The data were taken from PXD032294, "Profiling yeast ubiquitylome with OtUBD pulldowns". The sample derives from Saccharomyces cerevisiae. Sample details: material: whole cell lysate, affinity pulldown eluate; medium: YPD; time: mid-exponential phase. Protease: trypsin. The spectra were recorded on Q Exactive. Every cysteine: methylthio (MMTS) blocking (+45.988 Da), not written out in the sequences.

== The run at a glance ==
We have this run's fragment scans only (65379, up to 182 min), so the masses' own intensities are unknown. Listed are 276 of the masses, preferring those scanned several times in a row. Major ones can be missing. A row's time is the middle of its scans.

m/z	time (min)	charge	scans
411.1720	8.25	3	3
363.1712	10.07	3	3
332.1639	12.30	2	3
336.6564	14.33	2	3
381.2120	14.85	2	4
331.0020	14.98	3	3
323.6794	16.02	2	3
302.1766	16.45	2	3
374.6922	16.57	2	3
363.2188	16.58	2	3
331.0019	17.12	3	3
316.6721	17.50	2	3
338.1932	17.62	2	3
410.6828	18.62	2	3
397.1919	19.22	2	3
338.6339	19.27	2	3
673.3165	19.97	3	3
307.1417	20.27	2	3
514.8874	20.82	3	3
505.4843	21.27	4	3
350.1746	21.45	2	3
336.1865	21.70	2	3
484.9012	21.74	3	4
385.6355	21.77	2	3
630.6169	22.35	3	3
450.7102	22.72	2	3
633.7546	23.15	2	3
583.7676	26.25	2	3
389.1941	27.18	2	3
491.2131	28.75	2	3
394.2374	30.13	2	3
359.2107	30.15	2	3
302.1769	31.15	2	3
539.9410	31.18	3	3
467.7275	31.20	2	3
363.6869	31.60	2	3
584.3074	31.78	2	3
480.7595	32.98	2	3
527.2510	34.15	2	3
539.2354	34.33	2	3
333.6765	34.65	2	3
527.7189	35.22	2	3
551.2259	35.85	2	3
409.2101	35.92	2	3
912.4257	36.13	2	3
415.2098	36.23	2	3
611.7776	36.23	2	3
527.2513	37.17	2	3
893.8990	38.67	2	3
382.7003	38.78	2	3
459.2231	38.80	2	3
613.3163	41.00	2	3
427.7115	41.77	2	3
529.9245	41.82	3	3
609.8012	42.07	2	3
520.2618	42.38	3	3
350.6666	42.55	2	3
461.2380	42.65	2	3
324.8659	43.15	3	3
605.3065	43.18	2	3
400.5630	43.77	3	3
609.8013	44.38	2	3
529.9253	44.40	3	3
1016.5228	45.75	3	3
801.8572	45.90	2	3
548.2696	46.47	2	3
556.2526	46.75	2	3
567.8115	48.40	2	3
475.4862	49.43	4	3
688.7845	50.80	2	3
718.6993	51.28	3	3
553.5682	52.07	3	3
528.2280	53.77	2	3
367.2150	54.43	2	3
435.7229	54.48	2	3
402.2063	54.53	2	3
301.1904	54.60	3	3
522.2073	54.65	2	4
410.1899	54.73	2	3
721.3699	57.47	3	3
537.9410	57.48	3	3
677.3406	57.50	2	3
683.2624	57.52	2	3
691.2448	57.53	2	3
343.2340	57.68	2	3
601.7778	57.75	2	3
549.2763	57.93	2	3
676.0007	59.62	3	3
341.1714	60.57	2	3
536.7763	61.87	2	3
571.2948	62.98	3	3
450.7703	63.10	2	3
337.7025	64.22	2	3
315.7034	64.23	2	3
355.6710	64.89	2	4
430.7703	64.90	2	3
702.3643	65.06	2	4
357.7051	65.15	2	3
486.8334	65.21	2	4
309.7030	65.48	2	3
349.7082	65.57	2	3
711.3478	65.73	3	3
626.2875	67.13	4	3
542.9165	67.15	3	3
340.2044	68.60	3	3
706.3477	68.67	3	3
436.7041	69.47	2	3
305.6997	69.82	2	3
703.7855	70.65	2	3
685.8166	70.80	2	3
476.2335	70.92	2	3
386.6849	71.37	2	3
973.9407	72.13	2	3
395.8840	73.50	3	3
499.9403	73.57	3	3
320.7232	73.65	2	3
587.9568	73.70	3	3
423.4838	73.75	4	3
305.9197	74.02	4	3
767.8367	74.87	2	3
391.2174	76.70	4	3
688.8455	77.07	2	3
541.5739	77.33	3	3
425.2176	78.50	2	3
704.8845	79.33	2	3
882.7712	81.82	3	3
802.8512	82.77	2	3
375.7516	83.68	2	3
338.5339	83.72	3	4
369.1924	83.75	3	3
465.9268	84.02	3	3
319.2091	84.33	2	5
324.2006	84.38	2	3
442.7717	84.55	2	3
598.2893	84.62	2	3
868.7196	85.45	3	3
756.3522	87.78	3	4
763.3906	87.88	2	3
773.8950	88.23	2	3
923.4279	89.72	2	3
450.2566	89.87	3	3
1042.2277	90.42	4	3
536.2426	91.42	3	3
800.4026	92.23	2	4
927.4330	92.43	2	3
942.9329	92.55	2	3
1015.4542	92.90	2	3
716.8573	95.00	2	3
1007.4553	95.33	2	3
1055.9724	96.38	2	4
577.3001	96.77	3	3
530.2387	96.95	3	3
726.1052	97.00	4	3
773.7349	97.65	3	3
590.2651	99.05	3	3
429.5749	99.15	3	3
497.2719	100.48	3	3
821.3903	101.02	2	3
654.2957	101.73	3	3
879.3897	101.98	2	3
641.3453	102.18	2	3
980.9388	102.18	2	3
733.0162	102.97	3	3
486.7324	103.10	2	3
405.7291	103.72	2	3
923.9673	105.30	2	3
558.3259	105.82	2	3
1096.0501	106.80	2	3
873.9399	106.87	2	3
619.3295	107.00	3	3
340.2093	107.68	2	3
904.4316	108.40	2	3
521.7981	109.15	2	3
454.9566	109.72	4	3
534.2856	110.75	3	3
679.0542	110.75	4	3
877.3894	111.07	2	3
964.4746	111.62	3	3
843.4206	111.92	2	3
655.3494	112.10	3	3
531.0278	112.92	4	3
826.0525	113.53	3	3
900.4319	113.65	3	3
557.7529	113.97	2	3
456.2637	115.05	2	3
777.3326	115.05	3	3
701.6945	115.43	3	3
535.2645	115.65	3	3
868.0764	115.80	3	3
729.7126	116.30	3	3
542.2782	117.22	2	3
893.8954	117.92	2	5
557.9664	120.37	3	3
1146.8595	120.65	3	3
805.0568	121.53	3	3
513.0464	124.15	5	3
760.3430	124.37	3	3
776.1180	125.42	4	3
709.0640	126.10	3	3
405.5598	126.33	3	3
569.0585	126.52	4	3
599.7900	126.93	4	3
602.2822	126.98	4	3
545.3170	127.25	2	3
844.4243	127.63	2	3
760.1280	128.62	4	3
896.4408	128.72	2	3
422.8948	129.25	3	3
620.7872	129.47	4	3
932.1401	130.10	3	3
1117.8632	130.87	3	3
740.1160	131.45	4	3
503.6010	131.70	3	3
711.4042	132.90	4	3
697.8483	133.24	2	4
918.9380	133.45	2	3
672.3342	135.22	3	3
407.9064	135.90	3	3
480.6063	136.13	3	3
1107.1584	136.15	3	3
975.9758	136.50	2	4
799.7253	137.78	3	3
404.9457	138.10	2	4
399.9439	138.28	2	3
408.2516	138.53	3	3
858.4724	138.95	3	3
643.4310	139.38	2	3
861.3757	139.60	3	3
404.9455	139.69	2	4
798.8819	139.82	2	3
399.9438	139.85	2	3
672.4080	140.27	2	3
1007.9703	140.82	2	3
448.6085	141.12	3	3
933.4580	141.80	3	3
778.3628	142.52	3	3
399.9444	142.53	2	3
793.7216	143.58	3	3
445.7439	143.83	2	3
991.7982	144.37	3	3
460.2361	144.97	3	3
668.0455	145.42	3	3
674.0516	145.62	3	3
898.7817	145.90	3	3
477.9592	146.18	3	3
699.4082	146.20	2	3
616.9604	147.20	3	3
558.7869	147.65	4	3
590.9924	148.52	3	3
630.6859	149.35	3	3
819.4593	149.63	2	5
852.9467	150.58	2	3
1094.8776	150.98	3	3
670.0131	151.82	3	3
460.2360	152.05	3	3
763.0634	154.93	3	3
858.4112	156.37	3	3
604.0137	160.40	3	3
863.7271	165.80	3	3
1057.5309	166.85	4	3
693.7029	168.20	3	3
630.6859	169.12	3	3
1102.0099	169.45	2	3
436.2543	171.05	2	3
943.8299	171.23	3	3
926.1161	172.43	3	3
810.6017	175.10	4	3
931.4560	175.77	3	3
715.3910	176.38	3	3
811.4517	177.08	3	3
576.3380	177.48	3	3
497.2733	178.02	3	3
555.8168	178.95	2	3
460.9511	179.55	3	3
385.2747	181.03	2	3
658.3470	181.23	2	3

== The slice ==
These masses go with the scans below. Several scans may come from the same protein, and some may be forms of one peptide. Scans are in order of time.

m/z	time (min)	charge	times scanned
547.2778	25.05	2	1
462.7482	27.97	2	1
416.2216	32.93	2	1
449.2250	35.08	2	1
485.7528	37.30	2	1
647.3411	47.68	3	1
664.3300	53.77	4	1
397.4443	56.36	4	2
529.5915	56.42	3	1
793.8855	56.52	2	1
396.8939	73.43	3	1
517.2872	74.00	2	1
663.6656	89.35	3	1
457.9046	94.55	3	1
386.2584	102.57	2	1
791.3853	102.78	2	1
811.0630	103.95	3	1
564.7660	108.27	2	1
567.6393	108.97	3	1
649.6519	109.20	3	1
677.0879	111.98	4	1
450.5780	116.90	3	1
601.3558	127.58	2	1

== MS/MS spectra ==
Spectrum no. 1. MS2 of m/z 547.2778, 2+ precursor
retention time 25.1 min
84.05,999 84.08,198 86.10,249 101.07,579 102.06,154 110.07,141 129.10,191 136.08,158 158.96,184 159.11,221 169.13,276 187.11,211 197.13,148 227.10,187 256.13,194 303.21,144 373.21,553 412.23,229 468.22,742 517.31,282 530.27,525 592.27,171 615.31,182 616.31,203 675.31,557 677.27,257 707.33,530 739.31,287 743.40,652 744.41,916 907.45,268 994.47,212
Best hit: VSSINNTSSGK
Confidence: 90%
Peak identities:
mz,ion
84.08,Imm-K-NH3
86.10,Imm-L/I
129.10,y1-H2O
159.11,a2
187.11,b2
256.13,b3-H2O
615.31,b6
707.33,y7
907.45,y9
994.47,y10

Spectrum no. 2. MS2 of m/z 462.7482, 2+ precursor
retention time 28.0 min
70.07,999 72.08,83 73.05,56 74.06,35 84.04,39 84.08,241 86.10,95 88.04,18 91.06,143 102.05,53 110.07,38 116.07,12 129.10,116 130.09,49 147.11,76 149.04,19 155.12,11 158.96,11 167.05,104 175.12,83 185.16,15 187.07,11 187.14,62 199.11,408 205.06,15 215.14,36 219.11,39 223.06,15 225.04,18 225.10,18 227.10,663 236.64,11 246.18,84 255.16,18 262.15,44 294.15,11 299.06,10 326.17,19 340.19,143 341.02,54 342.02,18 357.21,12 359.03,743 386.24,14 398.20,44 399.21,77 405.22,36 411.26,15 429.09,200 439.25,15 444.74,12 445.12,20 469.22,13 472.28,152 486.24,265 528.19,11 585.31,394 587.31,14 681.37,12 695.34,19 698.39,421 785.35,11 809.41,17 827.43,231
Best hit: LIDPSHSR
Confidence: 85%
Other candidates: none of these, 15%
Peak identities:
mz,ion
70.07,Imm-P
86.10,Imm-L/I
88.04,Imm-D
110.07,Imm-H
175.12,y1
262.15,y2
326.17,internal-IDP
399.21,y3
439.25,b4
469.22,y4-NH3
486.24,y4

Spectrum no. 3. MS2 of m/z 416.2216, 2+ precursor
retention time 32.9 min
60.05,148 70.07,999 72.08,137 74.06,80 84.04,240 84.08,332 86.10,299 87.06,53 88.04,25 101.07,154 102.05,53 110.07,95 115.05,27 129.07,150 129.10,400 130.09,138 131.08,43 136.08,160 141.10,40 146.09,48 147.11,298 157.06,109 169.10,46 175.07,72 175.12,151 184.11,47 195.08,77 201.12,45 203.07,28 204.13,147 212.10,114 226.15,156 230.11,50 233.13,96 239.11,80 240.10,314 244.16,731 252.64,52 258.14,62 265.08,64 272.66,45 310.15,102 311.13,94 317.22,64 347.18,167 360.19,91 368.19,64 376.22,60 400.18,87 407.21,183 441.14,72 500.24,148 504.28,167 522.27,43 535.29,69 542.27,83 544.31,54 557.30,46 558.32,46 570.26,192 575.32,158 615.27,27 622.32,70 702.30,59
Best hit: QQAPYPK
Confidence: 98%
Peak identities:
mz,ion
70.07,Imm-P
84.04,Imm-Q-NH3
84.08,Imm-K-NH3
101.07,a1
129.10,y1-H2O
130.09,y1-NH3
136.08,Imm-Y
141.10,internal-AP-CO
147.11,y1
169.10,internal-AP
226.15,y2-H2O
239.11,b2-H2O
240.10,b2-NH3
244.16,y2
252.64,y4++
310.15,b3-H2O
311.13,b3-NH3
407.21,precursor-H2O++
504.28,y4
570.26,b5-H2O
575.32,y5

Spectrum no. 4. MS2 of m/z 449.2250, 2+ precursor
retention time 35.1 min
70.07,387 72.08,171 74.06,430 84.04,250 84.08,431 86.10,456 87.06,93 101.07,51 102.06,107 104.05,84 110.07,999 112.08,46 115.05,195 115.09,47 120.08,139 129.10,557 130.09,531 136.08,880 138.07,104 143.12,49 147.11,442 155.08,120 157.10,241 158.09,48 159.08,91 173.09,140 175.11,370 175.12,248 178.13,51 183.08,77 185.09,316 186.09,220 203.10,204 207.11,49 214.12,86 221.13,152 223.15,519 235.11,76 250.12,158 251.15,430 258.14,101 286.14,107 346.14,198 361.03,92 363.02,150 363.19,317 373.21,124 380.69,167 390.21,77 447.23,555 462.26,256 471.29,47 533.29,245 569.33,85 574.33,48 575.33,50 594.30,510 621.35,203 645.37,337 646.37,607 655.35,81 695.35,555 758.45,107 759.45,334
Best hit: TTTFGTNR
Confidence: 99%
Peak identities:
mz,ion
74.06,a1
87.06,Imm-N
120.08,Imm-F
158.09,y1-NH3
175.11,a2
175.12,y1
185.09,b2-H2O
203.10,b2
286.14,b3-H2O
390.21,y3
447.23,y4
594.30,y5
695.35,y6

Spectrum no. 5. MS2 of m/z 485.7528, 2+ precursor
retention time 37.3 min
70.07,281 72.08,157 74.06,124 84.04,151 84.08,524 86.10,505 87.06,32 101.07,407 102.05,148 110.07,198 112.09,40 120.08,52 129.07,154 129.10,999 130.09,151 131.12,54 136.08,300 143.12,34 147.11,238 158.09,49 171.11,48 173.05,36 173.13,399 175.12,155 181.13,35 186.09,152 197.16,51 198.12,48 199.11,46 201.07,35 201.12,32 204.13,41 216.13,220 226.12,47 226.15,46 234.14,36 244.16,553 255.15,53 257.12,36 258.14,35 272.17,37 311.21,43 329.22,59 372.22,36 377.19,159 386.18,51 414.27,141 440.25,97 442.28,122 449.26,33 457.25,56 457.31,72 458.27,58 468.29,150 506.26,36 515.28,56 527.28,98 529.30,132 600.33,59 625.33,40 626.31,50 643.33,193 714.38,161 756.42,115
Best hit: AGQNADGLPK
Confidence: 99%
Peak identities:
mz,ion
70.07,Imm-P
84.04,Imm-Q-NH3
84.08,Imm-K-NH3
86.10,Imm-L/I
87.06,Imm-N
101.07,a2
129.07,b2
129.10,y1-H2O
130.09,y1-NH3
147.11,y1
226.15,y2-H2O
244.16,y2
257.12,b3
414.27,y4
529.30,y5
600.33,y6
714.38,y7

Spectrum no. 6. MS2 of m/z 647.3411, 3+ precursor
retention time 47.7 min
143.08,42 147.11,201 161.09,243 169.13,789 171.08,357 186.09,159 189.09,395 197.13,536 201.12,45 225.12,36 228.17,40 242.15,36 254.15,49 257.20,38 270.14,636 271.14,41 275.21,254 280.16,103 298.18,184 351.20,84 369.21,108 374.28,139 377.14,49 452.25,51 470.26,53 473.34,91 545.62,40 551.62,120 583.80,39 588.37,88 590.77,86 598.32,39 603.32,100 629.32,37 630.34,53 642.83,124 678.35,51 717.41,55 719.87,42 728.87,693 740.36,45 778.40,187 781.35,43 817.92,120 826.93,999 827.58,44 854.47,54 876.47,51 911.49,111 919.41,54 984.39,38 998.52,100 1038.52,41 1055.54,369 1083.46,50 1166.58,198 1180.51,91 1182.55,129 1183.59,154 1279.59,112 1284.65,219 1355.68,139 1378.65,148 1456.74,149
Best hit: TSVPVTATQGSGHEDVVKK
Confidence: 99%
Peak identities:
mz,ion
147.11,y1
161.09,a2
169.13,internal-VP-CO
171.08,b2-H2O
186.09,internal-QG
189.09,b2
197.13,internal-VP
201.12,internal-VT
228.17,internal-VK
257.20,y2-H2O
270.14,b3-H2O
275.21,y2
280.16,internal-PVT-H2O
298.18,internal-PVT
369.21,internal-PVTA
374.28,y3
470.26,internal-PVTAT
473.34,y4
551.62,y16+++
583.80,y11-NH3++
588.37,y5
598.32,internal-PVTATQ
642.83,y12++
678.35,y13++
717.41,y6
719.87,y14-H2O++
728.87,y14++
778.40,y15++
817.92,y16-H2O++
826.93,y16++
854.47,y7
876.47,y17++
911.49,y8
998.52,y9
1038.52,y10-NH3
1055.54,y10
1166.58,y11-NH3
1183.59,y11
1284.65,y12
1355.68,y13
1456.74,y14

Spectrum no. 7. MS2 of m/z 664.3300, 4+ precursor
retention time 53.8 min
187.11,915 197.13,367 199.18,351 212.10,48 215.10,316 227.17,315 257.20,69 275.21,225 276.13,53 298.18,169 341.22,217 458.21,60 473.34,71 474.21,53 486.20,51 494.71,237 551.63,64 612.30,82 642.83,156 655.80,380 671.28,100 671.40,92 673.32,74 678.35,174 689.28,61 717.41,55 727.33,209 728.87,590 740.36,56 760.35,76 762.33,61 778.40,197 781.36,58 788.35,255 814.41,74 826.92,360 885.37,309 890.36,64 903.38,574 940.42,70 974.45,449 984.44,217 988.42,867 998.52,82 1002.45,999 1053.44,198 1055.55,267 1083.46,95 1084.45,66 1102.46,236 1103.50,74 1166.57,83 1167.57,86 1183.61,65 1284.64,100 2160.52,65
Compared with scan 6, the neutral mass is about 714.29 Da heavier. The peaks in common include scan 6's y11, y12, y12++, y13++, y14++, y15++, y16++ and y16+++. Moved by the same mass: scan 6's b2 to 903.38 (b8 here).
Best hit: DVDDNRTSVPVTATQGSGHEDVVKK
Confidence: 99%
Peak identities:
mz,ion
187.11,a2
197.13,internal-VP
215.10,b2
257.20,y2-H2O
275.21,y2
298.18,internal-PVT
473.34,y4
551.63,y16+++
642.83,y12++
678.35,y13++
717.41,y6
728.87,y14++
778.40,y15++
826.92,y16++
885.37,b8-H2O
903.38,b8
974.45,a9
984.44,b9-H2O
998.52,y9
1002.45,b9
1055.55,y10
1166.57,y11-NH3
1167.57,y11-NH3 isotope
1183.61,y11
1284.64,y12

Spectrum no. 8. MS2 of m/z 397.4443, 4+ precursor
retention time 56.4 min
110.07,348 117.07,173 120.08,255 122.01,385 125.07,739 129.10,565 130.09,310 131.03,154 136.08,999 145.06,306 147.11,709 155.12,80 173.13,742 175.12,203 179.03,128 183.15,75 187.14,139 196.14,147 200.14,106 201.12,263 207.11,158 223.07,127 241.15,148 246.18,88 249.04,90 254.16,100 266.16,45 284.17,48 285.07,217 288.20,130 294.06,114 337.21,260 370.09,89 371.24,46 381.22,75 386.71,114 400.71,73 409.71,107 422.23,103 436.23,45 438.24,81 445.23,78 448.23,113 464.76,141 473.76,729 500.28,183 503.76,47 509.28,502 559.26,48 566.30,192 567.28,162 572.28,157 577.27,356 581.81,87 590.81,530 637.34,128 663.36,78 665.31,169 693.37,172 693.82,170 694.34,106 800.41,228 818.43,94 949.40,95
Best hit: LSGCYAPRPSAGPHK
Confidence: 99%
Peak identities:
mz,ion
110.07,Imm-H
117.07,internal-SG-CO
129.10,y1-H2O
130.09,y1-NH3
136.08,Imm-Y
145.06,internal-SG
147.11,y1
173.13,a2
201.12,b2
254.16,internal-PR
266.16,y2-H2O
284.17,y2
294.06,internal-SGC
370.09,internal-GCY
381.22,y3
438.24,y4
464.76,y9-H2O++
473.76,y9++
500.28,y10-H2O++
509.28,y5
566.30,internal-PRPSAG
581.81,y11-H2O++
590.81,y11++
665.31,y12++
693.37,y7
693.82,y13++

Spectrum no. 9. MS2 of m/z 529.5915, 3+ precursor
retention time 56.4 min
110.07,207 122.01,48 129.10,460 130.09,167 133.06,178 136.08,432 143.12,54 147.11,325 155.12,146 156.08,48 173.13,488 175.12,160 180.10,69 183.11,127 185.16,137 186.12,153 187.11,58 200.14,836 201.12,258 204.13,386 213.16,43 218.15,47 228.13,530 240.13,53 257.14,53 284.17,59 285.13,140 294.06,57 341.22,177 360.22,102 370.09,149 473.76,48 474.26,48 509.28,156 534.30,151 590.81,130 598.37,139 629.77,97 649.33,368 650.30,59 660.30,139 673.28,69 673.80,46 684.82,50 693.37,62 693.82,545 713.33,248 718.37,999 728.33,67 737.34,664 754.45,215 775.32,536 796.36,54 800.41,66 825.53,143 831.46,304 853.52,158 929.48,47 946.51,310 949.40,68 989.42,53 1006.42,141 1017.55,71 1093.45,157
Same neutral mass as scan 8, in a different charge state and at about the same time. The peaks in common include that scan's b2, y1, y2, y5, y9++, y11++ and y13++.
Best hit: LSGCYAPRPSAGPHK
Confidence: 99%
Peak identities:
mz,ion
110.07,Imm-H
129.10,y1-H2O
130.09,y1-NH3
136.08,Imm-Y
147.11,y1
173.13,a2
183.11,b2-H2O
201.12,b2
240.13,b3-H2O
284.17,y2
294.06,internal-SGC
370.09,internal-GCY
473.76,y9++
474.26,y9++ isotope
509.28,y5
590.81,y11++
684.82,y13-H2O++
693.82,y13++
728.33,y14-H2O++
737.34,y14++
831.46,y8-H2O
929.48,y9-NH3
946.51,y9
1017.55,y10

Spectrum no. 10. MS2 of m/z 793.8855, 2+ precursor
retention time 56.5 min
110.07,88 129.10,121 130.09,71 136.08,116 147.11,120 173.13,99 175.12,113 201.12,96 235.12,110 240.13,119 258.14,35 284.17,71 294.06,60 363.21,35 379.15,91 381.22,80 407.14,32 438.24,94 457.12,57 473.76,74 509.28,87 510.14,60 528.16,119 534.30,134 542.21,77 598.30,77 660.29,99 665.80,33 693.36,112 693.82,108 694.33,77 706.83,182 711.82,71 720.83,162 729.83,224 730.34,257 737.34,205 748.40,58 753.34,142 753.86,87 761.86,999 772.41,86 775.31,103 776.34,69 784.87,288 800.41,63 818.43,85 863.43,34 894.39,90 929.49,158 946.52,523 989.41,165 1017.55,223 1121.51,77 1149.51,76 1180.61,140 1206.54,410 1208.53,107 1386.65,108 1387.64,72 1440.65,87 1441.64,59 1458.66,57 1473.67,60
The same neutral mass as scan 9, in a different charge state and at about the same time. Recurring here: scan 9's y1, y2, y5, y9, y9++, y10, y13++ and y14++.
Best hit: LSGCYAPRPSAGPHK
Confidence: 99%
Peak identities:
mz,ion
110.07,Imm-H
129.10,y1-H2O
130.09,y1-NH3
136.08,Imm-Y
147.11,y1
173.13,a2
201.12,b2
235.12,internal-PH
240.13,b3-H2O
258.14,b3
284.17,y2
294.06,internal-SGC
363.21,y3-H2O
379.15,a4
381.22,y3
407.14,b4
438.24,y4
457.12,internal-SGCY
473.76,y9++
509.28,y5
693.36,y7
693.82,y13++
711.82,b14-H2O++
720.83,b14++
737.34,y14++
784.87,precursor-H2O++
894.39,b8
929.49,y9-NH3
946.52,y9
1017.55,y10
1149.51,b11
1180.61,y11
1206.54,b12
1440.65,b14
1473.67,y14

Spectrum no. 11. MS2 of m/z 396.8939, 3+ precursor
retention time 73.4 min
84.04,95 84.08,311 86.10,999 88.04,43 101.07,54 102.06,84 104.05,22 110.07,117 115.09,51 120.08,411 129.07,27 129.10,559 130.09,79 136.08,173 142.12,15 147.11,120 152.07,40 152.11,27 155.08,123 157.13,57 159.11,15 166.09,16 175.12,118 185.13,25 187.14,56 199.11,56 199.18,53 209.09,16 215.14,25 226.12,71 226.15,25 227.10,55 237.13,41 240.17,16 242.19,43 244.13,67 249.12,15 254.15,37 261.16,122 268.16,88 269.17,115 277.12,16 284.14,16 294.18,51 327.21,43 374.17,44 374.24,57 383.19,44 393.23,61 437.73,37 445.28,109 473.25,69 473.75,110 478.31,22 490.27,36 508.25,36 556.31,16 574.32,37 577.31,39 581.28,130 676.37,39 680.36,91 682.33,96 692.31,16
Best hit: LKPEFEALNK
Confidence: 99%
Peak identities:
mz,ion
84.04,Imm-E-H2O
84.08,Imm-K-NH3
86.10,Imm-L/I
102.06,Imm-E
120.08,Imm-F
129.10,y1-H2O
130.09,y1-NH3
147.11,y1
242.19,b2
244.13,y2-NH3
261.16,y2
374.17,internal-PEF
374.24,y3
445.28,y4
556.31,y5-H2O
574.32,y5

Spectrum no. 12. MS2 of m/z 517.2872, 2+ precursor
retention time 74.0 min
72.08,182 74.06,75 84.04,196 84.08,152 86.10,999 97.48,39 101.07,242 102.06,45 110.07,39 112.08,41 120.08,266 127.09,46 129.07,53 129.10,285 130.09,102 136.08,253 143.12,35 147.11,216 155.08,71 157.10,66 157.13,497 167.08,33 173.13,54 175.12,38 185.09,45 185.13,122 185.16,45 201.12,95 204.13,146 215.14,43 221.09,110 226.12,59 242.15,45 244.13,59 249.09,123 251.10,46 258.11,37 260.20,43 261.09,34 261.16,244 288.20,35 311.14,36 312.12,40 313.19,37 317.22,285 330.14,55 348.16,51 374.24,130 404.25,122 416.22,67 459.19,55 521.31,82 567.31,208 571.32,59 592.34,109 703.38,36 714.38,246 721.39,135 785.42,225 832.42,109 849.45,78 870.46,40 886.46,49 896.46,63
Best hit: ALQEAFINK
Confidence: 99%
Peak identities:
mz,ion
84.04,Imm-E-H2O
84.08,Imm-K-NH3
86.10,Imm-L/I
101.07,Imm-Q
102.06,Imm-E
120.08,Imm-F
129.10,y1-H2O
130.09,y1-NH3
147.11,y1
157.13,a2
185.13,b2
242.15,internal-LQ
244.13,y2-NH3
258.11,internal-QE
261.16,y2
313.19,b3
330.14,internal-EAF-H2O
348.16,internal-EAF
374.24,y3
416.22,y7-H2O++
521.31,y4
592.34,y5
703.38,y6-H2O
721.39,y6
832.42,y7-NH3
849.45,y7

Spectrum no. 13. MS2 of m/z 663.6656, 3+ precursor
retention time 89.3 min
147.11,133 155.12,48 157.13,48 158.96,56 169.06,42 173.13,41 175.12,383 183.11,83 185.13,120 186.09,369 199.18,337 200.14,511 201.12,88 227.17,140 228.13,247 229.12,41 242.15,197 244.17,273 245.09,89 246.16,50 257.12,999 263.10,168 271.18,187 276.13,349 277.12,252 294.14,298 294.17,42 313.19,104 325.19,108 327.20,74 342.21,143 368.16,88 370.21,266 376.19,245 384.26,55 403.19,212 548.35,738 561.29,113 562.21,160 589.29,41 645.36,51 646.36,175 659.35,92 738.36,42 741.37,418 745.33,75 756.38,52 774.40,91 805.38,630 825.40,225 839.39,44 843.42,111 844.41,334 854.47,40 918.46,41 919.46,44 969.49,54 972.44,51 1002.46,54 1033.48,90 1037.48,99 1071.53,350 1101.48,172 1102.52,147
Best hit: NIVKDDASLDLPM[Oxidation]TSEPK
Confidence: 99%
Peak identities:
mz,ion
147.11,y1
200.14,a2
228.13,b2
244.17,y2
327.20,b3
403.19,y7++
561.29,y5
562.21,internal-PM[Oxidation]TSE
741.37,y7-CH4SO
756.38,b7
805.38,y7
825.40,b8-H2O
843.42,b8
918.46,y8
919.46,y8 isotope
969.49,y9-CH4SO
1033.48,y9
1071.53,b10

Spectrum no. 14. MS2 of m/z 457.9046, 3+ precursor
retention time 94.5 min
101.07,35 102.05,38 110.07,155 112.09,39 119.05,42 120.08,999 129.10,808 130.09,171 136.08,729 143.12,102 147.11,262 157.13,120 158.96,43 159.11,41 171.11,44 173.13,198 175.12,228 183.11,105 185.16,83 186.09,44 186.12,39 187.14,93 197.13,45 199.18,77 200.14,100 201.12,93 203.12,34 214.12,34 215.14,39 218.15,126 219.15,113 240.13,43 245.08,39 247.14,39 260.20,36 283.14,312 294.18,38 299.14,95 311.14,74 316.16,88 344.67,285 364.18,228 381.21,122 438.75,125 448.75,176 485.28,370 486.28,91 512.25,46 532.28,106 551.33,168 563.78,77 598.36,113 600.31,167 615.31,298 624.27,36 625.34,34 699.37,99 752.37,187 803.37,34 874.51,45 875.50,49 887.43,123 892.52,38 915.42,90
Best hit: IDQKFDLMYAK
Confidence: 99%
Peak identities:
mz,ion
101.07,Imm-Q
120.08,Imm-F
129.10,y1-H2O
130.09,y1-NH3
136.08,Imm-Y
147.11,y1
200.14,y2-H2O
201.12,a2
218.15,y2
364.18,y3-NH3
381.21,y3
512.25,y4
563.78,y9-NH3++
615.31,b5-NH3
625.34,y5
887.43,y7

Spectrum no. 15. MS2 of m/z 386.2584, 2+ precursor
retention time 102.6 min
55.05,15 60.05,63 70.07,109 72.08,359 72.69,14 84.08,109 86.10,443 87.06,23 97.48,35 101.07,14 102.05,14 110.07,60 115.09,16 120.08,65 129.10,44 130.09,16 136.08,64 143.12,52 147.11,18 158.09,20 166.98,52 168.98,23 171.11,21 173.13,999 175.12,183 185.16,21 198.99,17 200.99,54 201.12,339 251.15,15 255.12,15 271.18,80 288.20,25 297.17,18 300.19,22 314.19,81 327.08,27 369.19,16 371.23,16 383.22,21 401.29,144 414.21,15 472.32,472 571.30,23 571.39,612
Best hit: SLVAILR
Confidence: 99%
Peak identities:
mz,ion
60.05,a1
72.08,Imm-V
86.10,Imm-L/I
143.12,internal-VA-CO
158.09,y1-NH3
171.11,internal-VA
173.13,a2
175.12,y1
201.12,b2
271.18,y2-NH3
288.20,y2
300.19,b3
371.23,b4
401.29,y3
472.32,y4
571.39,y5

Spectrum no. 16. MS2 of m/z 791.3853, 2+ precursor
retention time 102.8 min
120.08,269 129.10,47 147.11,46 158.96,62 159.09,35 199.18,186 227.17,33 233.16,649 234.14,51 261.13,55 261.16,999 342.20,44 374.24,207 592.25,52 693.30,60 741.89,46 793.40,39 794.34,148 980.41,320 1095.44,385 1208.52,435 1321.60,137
Best hit: LFIIDGETTNDESK
Confidence: 99%
Peak identities:
mz,ion
120.08,Imm-F
129.10,y1-H2O
147.11,y1
199.18,internal-II-CO
227.17,internal-II
233.16,a2
234.14,y2
261.16,b2
342.20,internal-IID
374.24,b3
592.25,y5
693.30,y6
794.34,y7
980.41,y9
1095.44,y10
1208.52,y11
1321.60,y12

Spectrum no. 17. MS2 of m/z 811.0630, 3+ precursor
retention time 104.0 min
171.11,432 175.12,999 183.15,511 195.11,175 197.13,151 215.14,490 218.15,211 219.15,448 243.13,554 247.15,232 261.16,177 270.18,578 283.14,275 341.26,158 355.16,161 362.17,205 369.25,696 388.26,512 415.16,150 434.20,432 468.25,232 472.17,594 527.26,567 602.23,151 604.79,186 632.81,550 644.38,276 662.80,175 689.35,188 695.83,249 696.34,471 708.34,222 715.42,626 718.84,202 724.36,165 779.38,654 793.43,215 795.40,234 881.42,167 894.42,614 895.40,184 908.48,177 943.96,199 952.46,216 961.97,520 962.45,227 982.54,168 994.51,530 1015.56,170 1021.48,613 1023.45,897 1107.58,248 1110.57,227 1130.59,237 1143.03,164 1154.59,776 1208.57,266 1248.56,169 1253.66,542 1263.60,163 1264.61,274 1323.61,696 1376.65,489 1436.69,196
Best hit: ELFHPEQLIN[Deamidated]GKEDAANNYAR selected as M+1
Confidence: 90%
Peak identities:
mz,ion
175.12,y1
215.14,a2
243.13,b2
355.16,internal-PEQ
468.25,internal-PEQL
527.26,b4
604.79,y11++
708.34,y6
718.84,y13++
779.38,y7
881.42,b7
894.42,y8
943.96,y17-NH3++
952.46,y17++
994.51,b8
1023.45,y9
1107.58,b9
1208.57,y11
1323.61,y12
1436.69,y13

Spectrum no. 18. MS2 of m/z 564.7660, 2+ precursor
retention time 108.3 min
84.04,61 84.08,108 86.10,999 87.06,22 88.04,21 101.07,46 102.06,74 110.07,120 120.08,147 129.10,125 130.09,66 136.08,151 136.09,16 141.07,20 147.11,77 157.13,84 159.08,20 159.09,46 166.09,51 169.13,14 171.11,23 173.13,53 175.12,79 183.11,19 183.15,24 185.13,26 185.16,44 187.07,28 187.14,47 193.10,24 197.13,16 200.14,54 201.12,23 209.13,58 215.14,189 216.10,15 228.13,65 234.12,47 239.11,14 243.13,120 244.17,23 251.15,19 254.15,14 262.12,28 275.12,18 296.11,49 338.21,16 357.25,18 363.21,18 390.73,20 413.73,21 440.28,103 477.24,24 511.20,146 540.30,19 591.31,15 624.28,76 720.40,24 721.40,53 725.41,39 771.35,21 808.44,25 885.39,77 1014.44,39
Best hit: IENFISQCK selected as M+1
Confidence: 99%
Peak identities:
mz,ion
84.04,Imm-E-H2O
84.08,Imm-K-NH3
86.10,Imm-L/I
87.06,Imm-N
101.07,Imm-Q
102.06,Imm-E
120.08,Imm-F
129.10,y1-H2O
130.09,y1-NH3
147.11,y1
173.13,internal-IS-CO
183.11,internal-IS-H2O
201.12,internal-IS
215.14,a2
216.10,internal-SQ
234.12,internal-NF-CO
243.13,b2
262.12,internal-NF
296.11,y2
511.20,y4
624.28,y5
771.35,y6
885.39,y7
1014.44,y8

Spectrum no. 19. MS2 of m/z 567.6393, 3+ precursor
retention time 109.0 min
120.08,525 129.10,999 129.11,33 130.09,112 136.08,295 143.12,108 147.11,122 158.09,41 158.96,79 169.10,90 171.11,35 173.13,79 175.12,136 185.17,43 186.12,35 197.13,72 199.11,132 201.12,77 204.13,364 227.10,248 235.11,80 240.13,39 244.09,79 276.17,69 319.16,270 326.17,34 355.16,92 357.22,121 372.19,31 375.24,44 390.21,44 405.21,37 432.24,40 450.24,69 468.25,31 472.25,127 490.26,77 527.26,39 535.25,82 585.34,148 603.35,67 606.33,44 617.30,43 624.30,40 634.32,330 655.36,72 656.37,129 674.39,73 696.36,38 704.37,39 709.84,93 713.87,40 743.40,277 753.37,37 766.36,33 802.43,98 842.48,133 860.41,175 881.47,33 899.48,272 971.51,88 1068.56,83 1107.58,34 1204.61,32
Best hit: FKELFHPEQLIN[Deamidated]GK
Confidence: 99%
Peak identities:
mz,ion
120.08,Imm-F
129.10,y1-H2O
130.09,y1-NH3
147.11,y1
186.12,y2-H2O
204.13,y2
276.17,b2
319.16,y3
355.16,internal-PEQ
405.21,b3
432.24,y4
450.24,b7++
468.25,internal-PEQL
527.26,internal-ELFH
656.37,y6-NH3
696.36,internal-PEQLIN[Deamidated]
704.37,y12-H2O++
802.43,b6
881.47,b7-H2O
899.48,b7

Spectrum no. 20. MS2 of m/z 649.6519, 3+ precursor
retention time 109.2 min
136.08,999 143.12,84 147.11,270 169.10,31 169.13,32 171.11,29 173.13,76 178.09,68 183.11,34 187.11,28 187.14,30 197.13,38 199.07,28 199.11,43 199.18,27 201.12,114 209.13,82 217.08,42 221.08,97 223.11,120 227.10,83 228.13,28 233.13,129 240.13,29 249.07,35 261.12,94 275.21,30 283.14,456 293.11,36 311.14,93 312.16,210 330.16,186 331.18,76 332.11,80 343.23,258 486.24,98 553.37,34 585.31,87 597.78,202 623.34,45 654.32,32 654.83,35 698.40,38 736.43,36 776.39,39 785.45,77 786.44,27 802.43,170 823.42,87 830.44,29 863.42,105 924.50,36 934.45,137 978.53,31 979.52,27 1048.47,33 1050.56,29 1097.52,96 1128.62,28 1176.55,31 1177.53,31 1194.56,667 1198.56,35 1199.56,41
Best hit: FYESLIPYASNEEEKK
Confidence: 99%
Peak identities:
mz,ion
136.08,Imm-Y
147.11,y1
173.13,internal-SL-CO
183.11,internal-SL-H2O
199.07,internal-ES-H2O
201.12,internal-SL
217.08,internal-ES
233.13,internal-PY-CO
261.12,internal-PY
275.21,y2
283.14,a2
293.11,internal-YE
311.14,b2
312.16,internal-ESL-H2O
330.16,internal-ESL
597.78,y10++
654.32,y11++
863.42,y7
934.45,y8
1097.52,y9
1176.55,y10-H2O
1177.53,y10-NH3
1194.56,y10

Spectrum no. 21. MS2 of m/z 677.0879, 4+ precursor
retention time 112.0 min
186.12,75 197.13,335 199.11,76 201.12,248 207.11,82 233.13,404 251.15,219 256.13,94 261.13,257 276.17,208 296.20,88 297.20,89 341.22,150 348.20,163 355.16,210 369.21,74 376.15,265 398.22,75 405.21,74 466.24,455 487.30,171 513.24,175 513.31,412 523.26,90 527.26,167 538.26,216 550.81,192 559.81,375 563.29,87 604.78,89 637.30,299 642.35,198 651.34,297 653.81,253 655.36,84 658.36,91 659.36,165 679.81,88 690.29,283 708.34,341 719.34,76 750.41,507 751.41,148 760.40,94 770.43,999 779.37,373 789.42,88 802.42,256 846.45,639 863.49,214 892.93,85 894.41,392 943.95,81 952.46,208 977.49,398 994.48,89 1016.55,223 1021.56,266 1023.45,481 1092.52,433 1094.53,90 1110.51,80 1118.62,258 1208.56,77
Against scan 19, the neutral mass is about 1004.43 Da heavier. Recurring here: that scan's b2, b3 and b6. Moved by the same mass: that scan's y2 to 1208.56 (y11 here).
Best hit: FKELFHPEQLIN[Deamidated]GKEDAANNYAR
Confidence: 90%
Peak identities:
mz,ion
276.17,b2
355.16,internal-PEQ
398.22,internal-LFH
405.21,b3
523.26,y4
527.26,internal-ELFH
604.78,y11++
637.30,y5
708.34,y6
802.42,b6
894.41,y8
943.95,y17-NH3++
952.46,y17++
1023.45,y9
1094.53,y19++
1208.56,y11

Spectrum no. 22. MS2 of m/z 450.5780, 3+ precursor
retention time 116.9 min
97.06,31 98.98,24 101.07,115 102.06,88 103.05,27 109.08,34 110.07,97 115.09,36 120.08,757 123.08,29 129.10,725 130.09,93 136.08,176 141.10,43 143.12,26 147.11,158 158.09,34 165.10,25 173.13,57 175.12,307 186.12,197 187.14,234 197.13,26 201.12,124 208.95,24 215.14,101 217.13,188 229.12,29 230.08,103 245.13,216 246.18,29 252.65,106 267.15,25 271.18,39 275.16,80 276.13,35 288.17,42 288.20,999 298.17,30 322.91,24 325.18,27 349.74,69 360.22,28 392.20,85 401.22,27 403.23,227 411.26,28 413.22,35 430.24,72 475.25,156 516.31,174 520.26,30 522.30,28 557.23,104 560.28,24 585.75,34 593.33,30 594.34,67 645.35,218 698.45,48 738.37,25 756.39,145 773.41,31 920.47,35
Best hit: GKPFFQELDIR
Confidence: 99%
Peak identities:
mz,ion
101.07,Imm-Q
102.06,Imm-E
120.08,Imm-F
158.09,y1-NH3
175.12,y1
186.12,b2
201.12,internal-LD-CO
217.13,internal-PF-CO
229.12,internal-LD
245.13,internal-PF
271.18,y2-NH3
276.13,internal-FQ
288.20,y2
392.20,internal-PFF
403.23,y3
413.22,b4-NH3
430.24,b4
516.31,y4
520.26,internal-PFFQ
560.28,b5-NH3
645.35,y5
756.39,y6-NH3
773.41,y6
920.47,y7

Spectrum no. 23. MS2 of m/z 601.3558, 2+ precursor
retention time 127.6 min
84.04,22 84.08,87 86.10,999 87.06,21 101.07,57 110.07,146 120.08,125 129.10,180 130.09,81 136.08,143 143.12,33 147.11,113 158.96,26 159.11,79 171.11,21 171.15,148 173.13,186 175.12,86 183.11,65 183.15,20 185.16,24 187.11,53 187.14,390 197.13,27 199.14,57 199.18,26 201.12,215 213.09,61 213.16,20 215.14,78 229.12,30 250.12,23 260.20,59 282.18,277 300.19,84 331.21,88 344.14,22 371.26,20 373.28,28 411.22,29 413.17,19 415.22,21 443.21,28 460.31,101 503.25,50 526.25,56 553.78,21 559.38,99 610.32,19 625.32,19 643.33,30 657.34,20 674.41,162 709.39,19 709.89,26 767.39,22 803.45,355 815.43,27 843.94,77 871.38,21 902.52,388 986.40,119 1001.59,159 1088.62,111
Best hit: LSVVEDVSLLK
Confidence: 99%
Peak identities:
mz,ion
84.04,Imm-E-H2O
84.08,Imm-K-NH3
86.10,Imm-L/I
129.10,y1-H2O
130.09,y1-NH3
147.11,y1
159.11,internal-SV-CO
171.15,internal-VV-CO
173.13,a2
183.11,b2-H2O
187.11,internal-SV
199.14,internal-VV
201.12,b2
229.12,internal-VE
260.20,y2
282.18,b3-H2O
300.19,b3
344.14,internal-VED
373.28,y3
415.22,internal-SVVE
443.21,internal-VVED
460.31,y4
559.38,y5
625.32,b6-H2O
643.33,b6
674.41,y6
803.45,y7
902.52,y8
1001.59,y9
1088.62,y10

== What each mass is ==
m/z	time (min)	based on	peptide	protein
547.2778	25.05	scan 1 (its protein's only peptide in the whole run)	VSSINNTSSGK	GIP4 (rests on one peptide)
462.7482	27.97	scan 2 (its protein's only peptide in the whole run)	LIDPSHSR	SIP5 (rests on one peptide)
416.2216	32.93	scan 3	QQAPYPK	YHR097C
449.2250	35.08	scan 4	TTTFGTNR	YGL140C
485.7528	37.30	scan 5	AGQNADGLPK	YGL140C
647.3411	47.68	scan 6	TSVPVTATQGSGHEDVVKK	YHR097C
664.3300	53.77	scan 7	DVDDNRTSVPVTATQGSGHEDVVKK	YHR097C
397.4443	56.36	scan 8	LSGCYAPRPSAGPHK	RPS4B
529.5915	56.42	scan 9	LSGCYAPRPSAGPHK	RPS4B
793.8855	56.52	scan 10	LSGCYAPRPSAGPHK	RPS4B
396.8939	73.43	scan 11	LKPEFEALNK	SIT1
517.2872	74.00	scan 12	ALQEAFINK	YGL140C
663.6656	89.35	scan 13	NIVKDDASLDLPM[Oxidation]TSEPK	YGL140C
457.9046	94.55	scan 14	IDQKFDLMYAK	TUB3
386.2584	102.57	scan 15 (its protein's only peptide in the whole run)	SLVAILR	TSC10 (rests on one peptide)
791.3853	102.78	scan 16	LFIIDGETTNDESK	MET10
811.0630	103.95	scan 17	ELFHPEQLIN[Deamidated]GKEDAANNYAR selected as M+1	TUB3
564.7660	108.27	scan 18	IENFISQCK selected as M+1	ERJ5
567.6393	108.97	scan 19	FKELFHPEQLIN[Deamidated]GK	TUB3
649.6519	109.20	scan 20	FYESLIPYASNEEEKK	MET10
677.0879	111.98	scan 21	FKELFHPEQLIN[Deamidated]GKEDAANNYAR	TUB3
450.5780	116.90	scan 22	GKPFFQELDIR	MET10
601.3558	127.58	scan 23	LSVVEDVSLLK	MET10

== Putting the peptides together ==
- Scans 3, 6 and 7: 3 peptides of Uncharacterized protein YHR097C (YHR097C, P38809). These scans cover residues 79-85 and 322-346 of its 366 residues.
- Scans 4, 5, 12 and 13: 4 peptides of Uncharacterized membrane protein YGL140C (YGL140C, P53120). These scans cover residues 559-576, 595-602, 923-931 and 1150-1159 of its 1219 residues.
- Scans 14, 17, 19 and 21: 4 peptides of Tubulin alpha-3 chain (TUB3, P09734). These scans cover residues 84-106 and 392-402 of its 445 residues.
- Scans 16, 20, 22 and 23: 4 peptides of Sulfite reductase [NADPH] flavoprotein component (MET10, P39692). These scans cover residues 69-79, 439-449, 503-516 and 750-765 of its 1035 residues.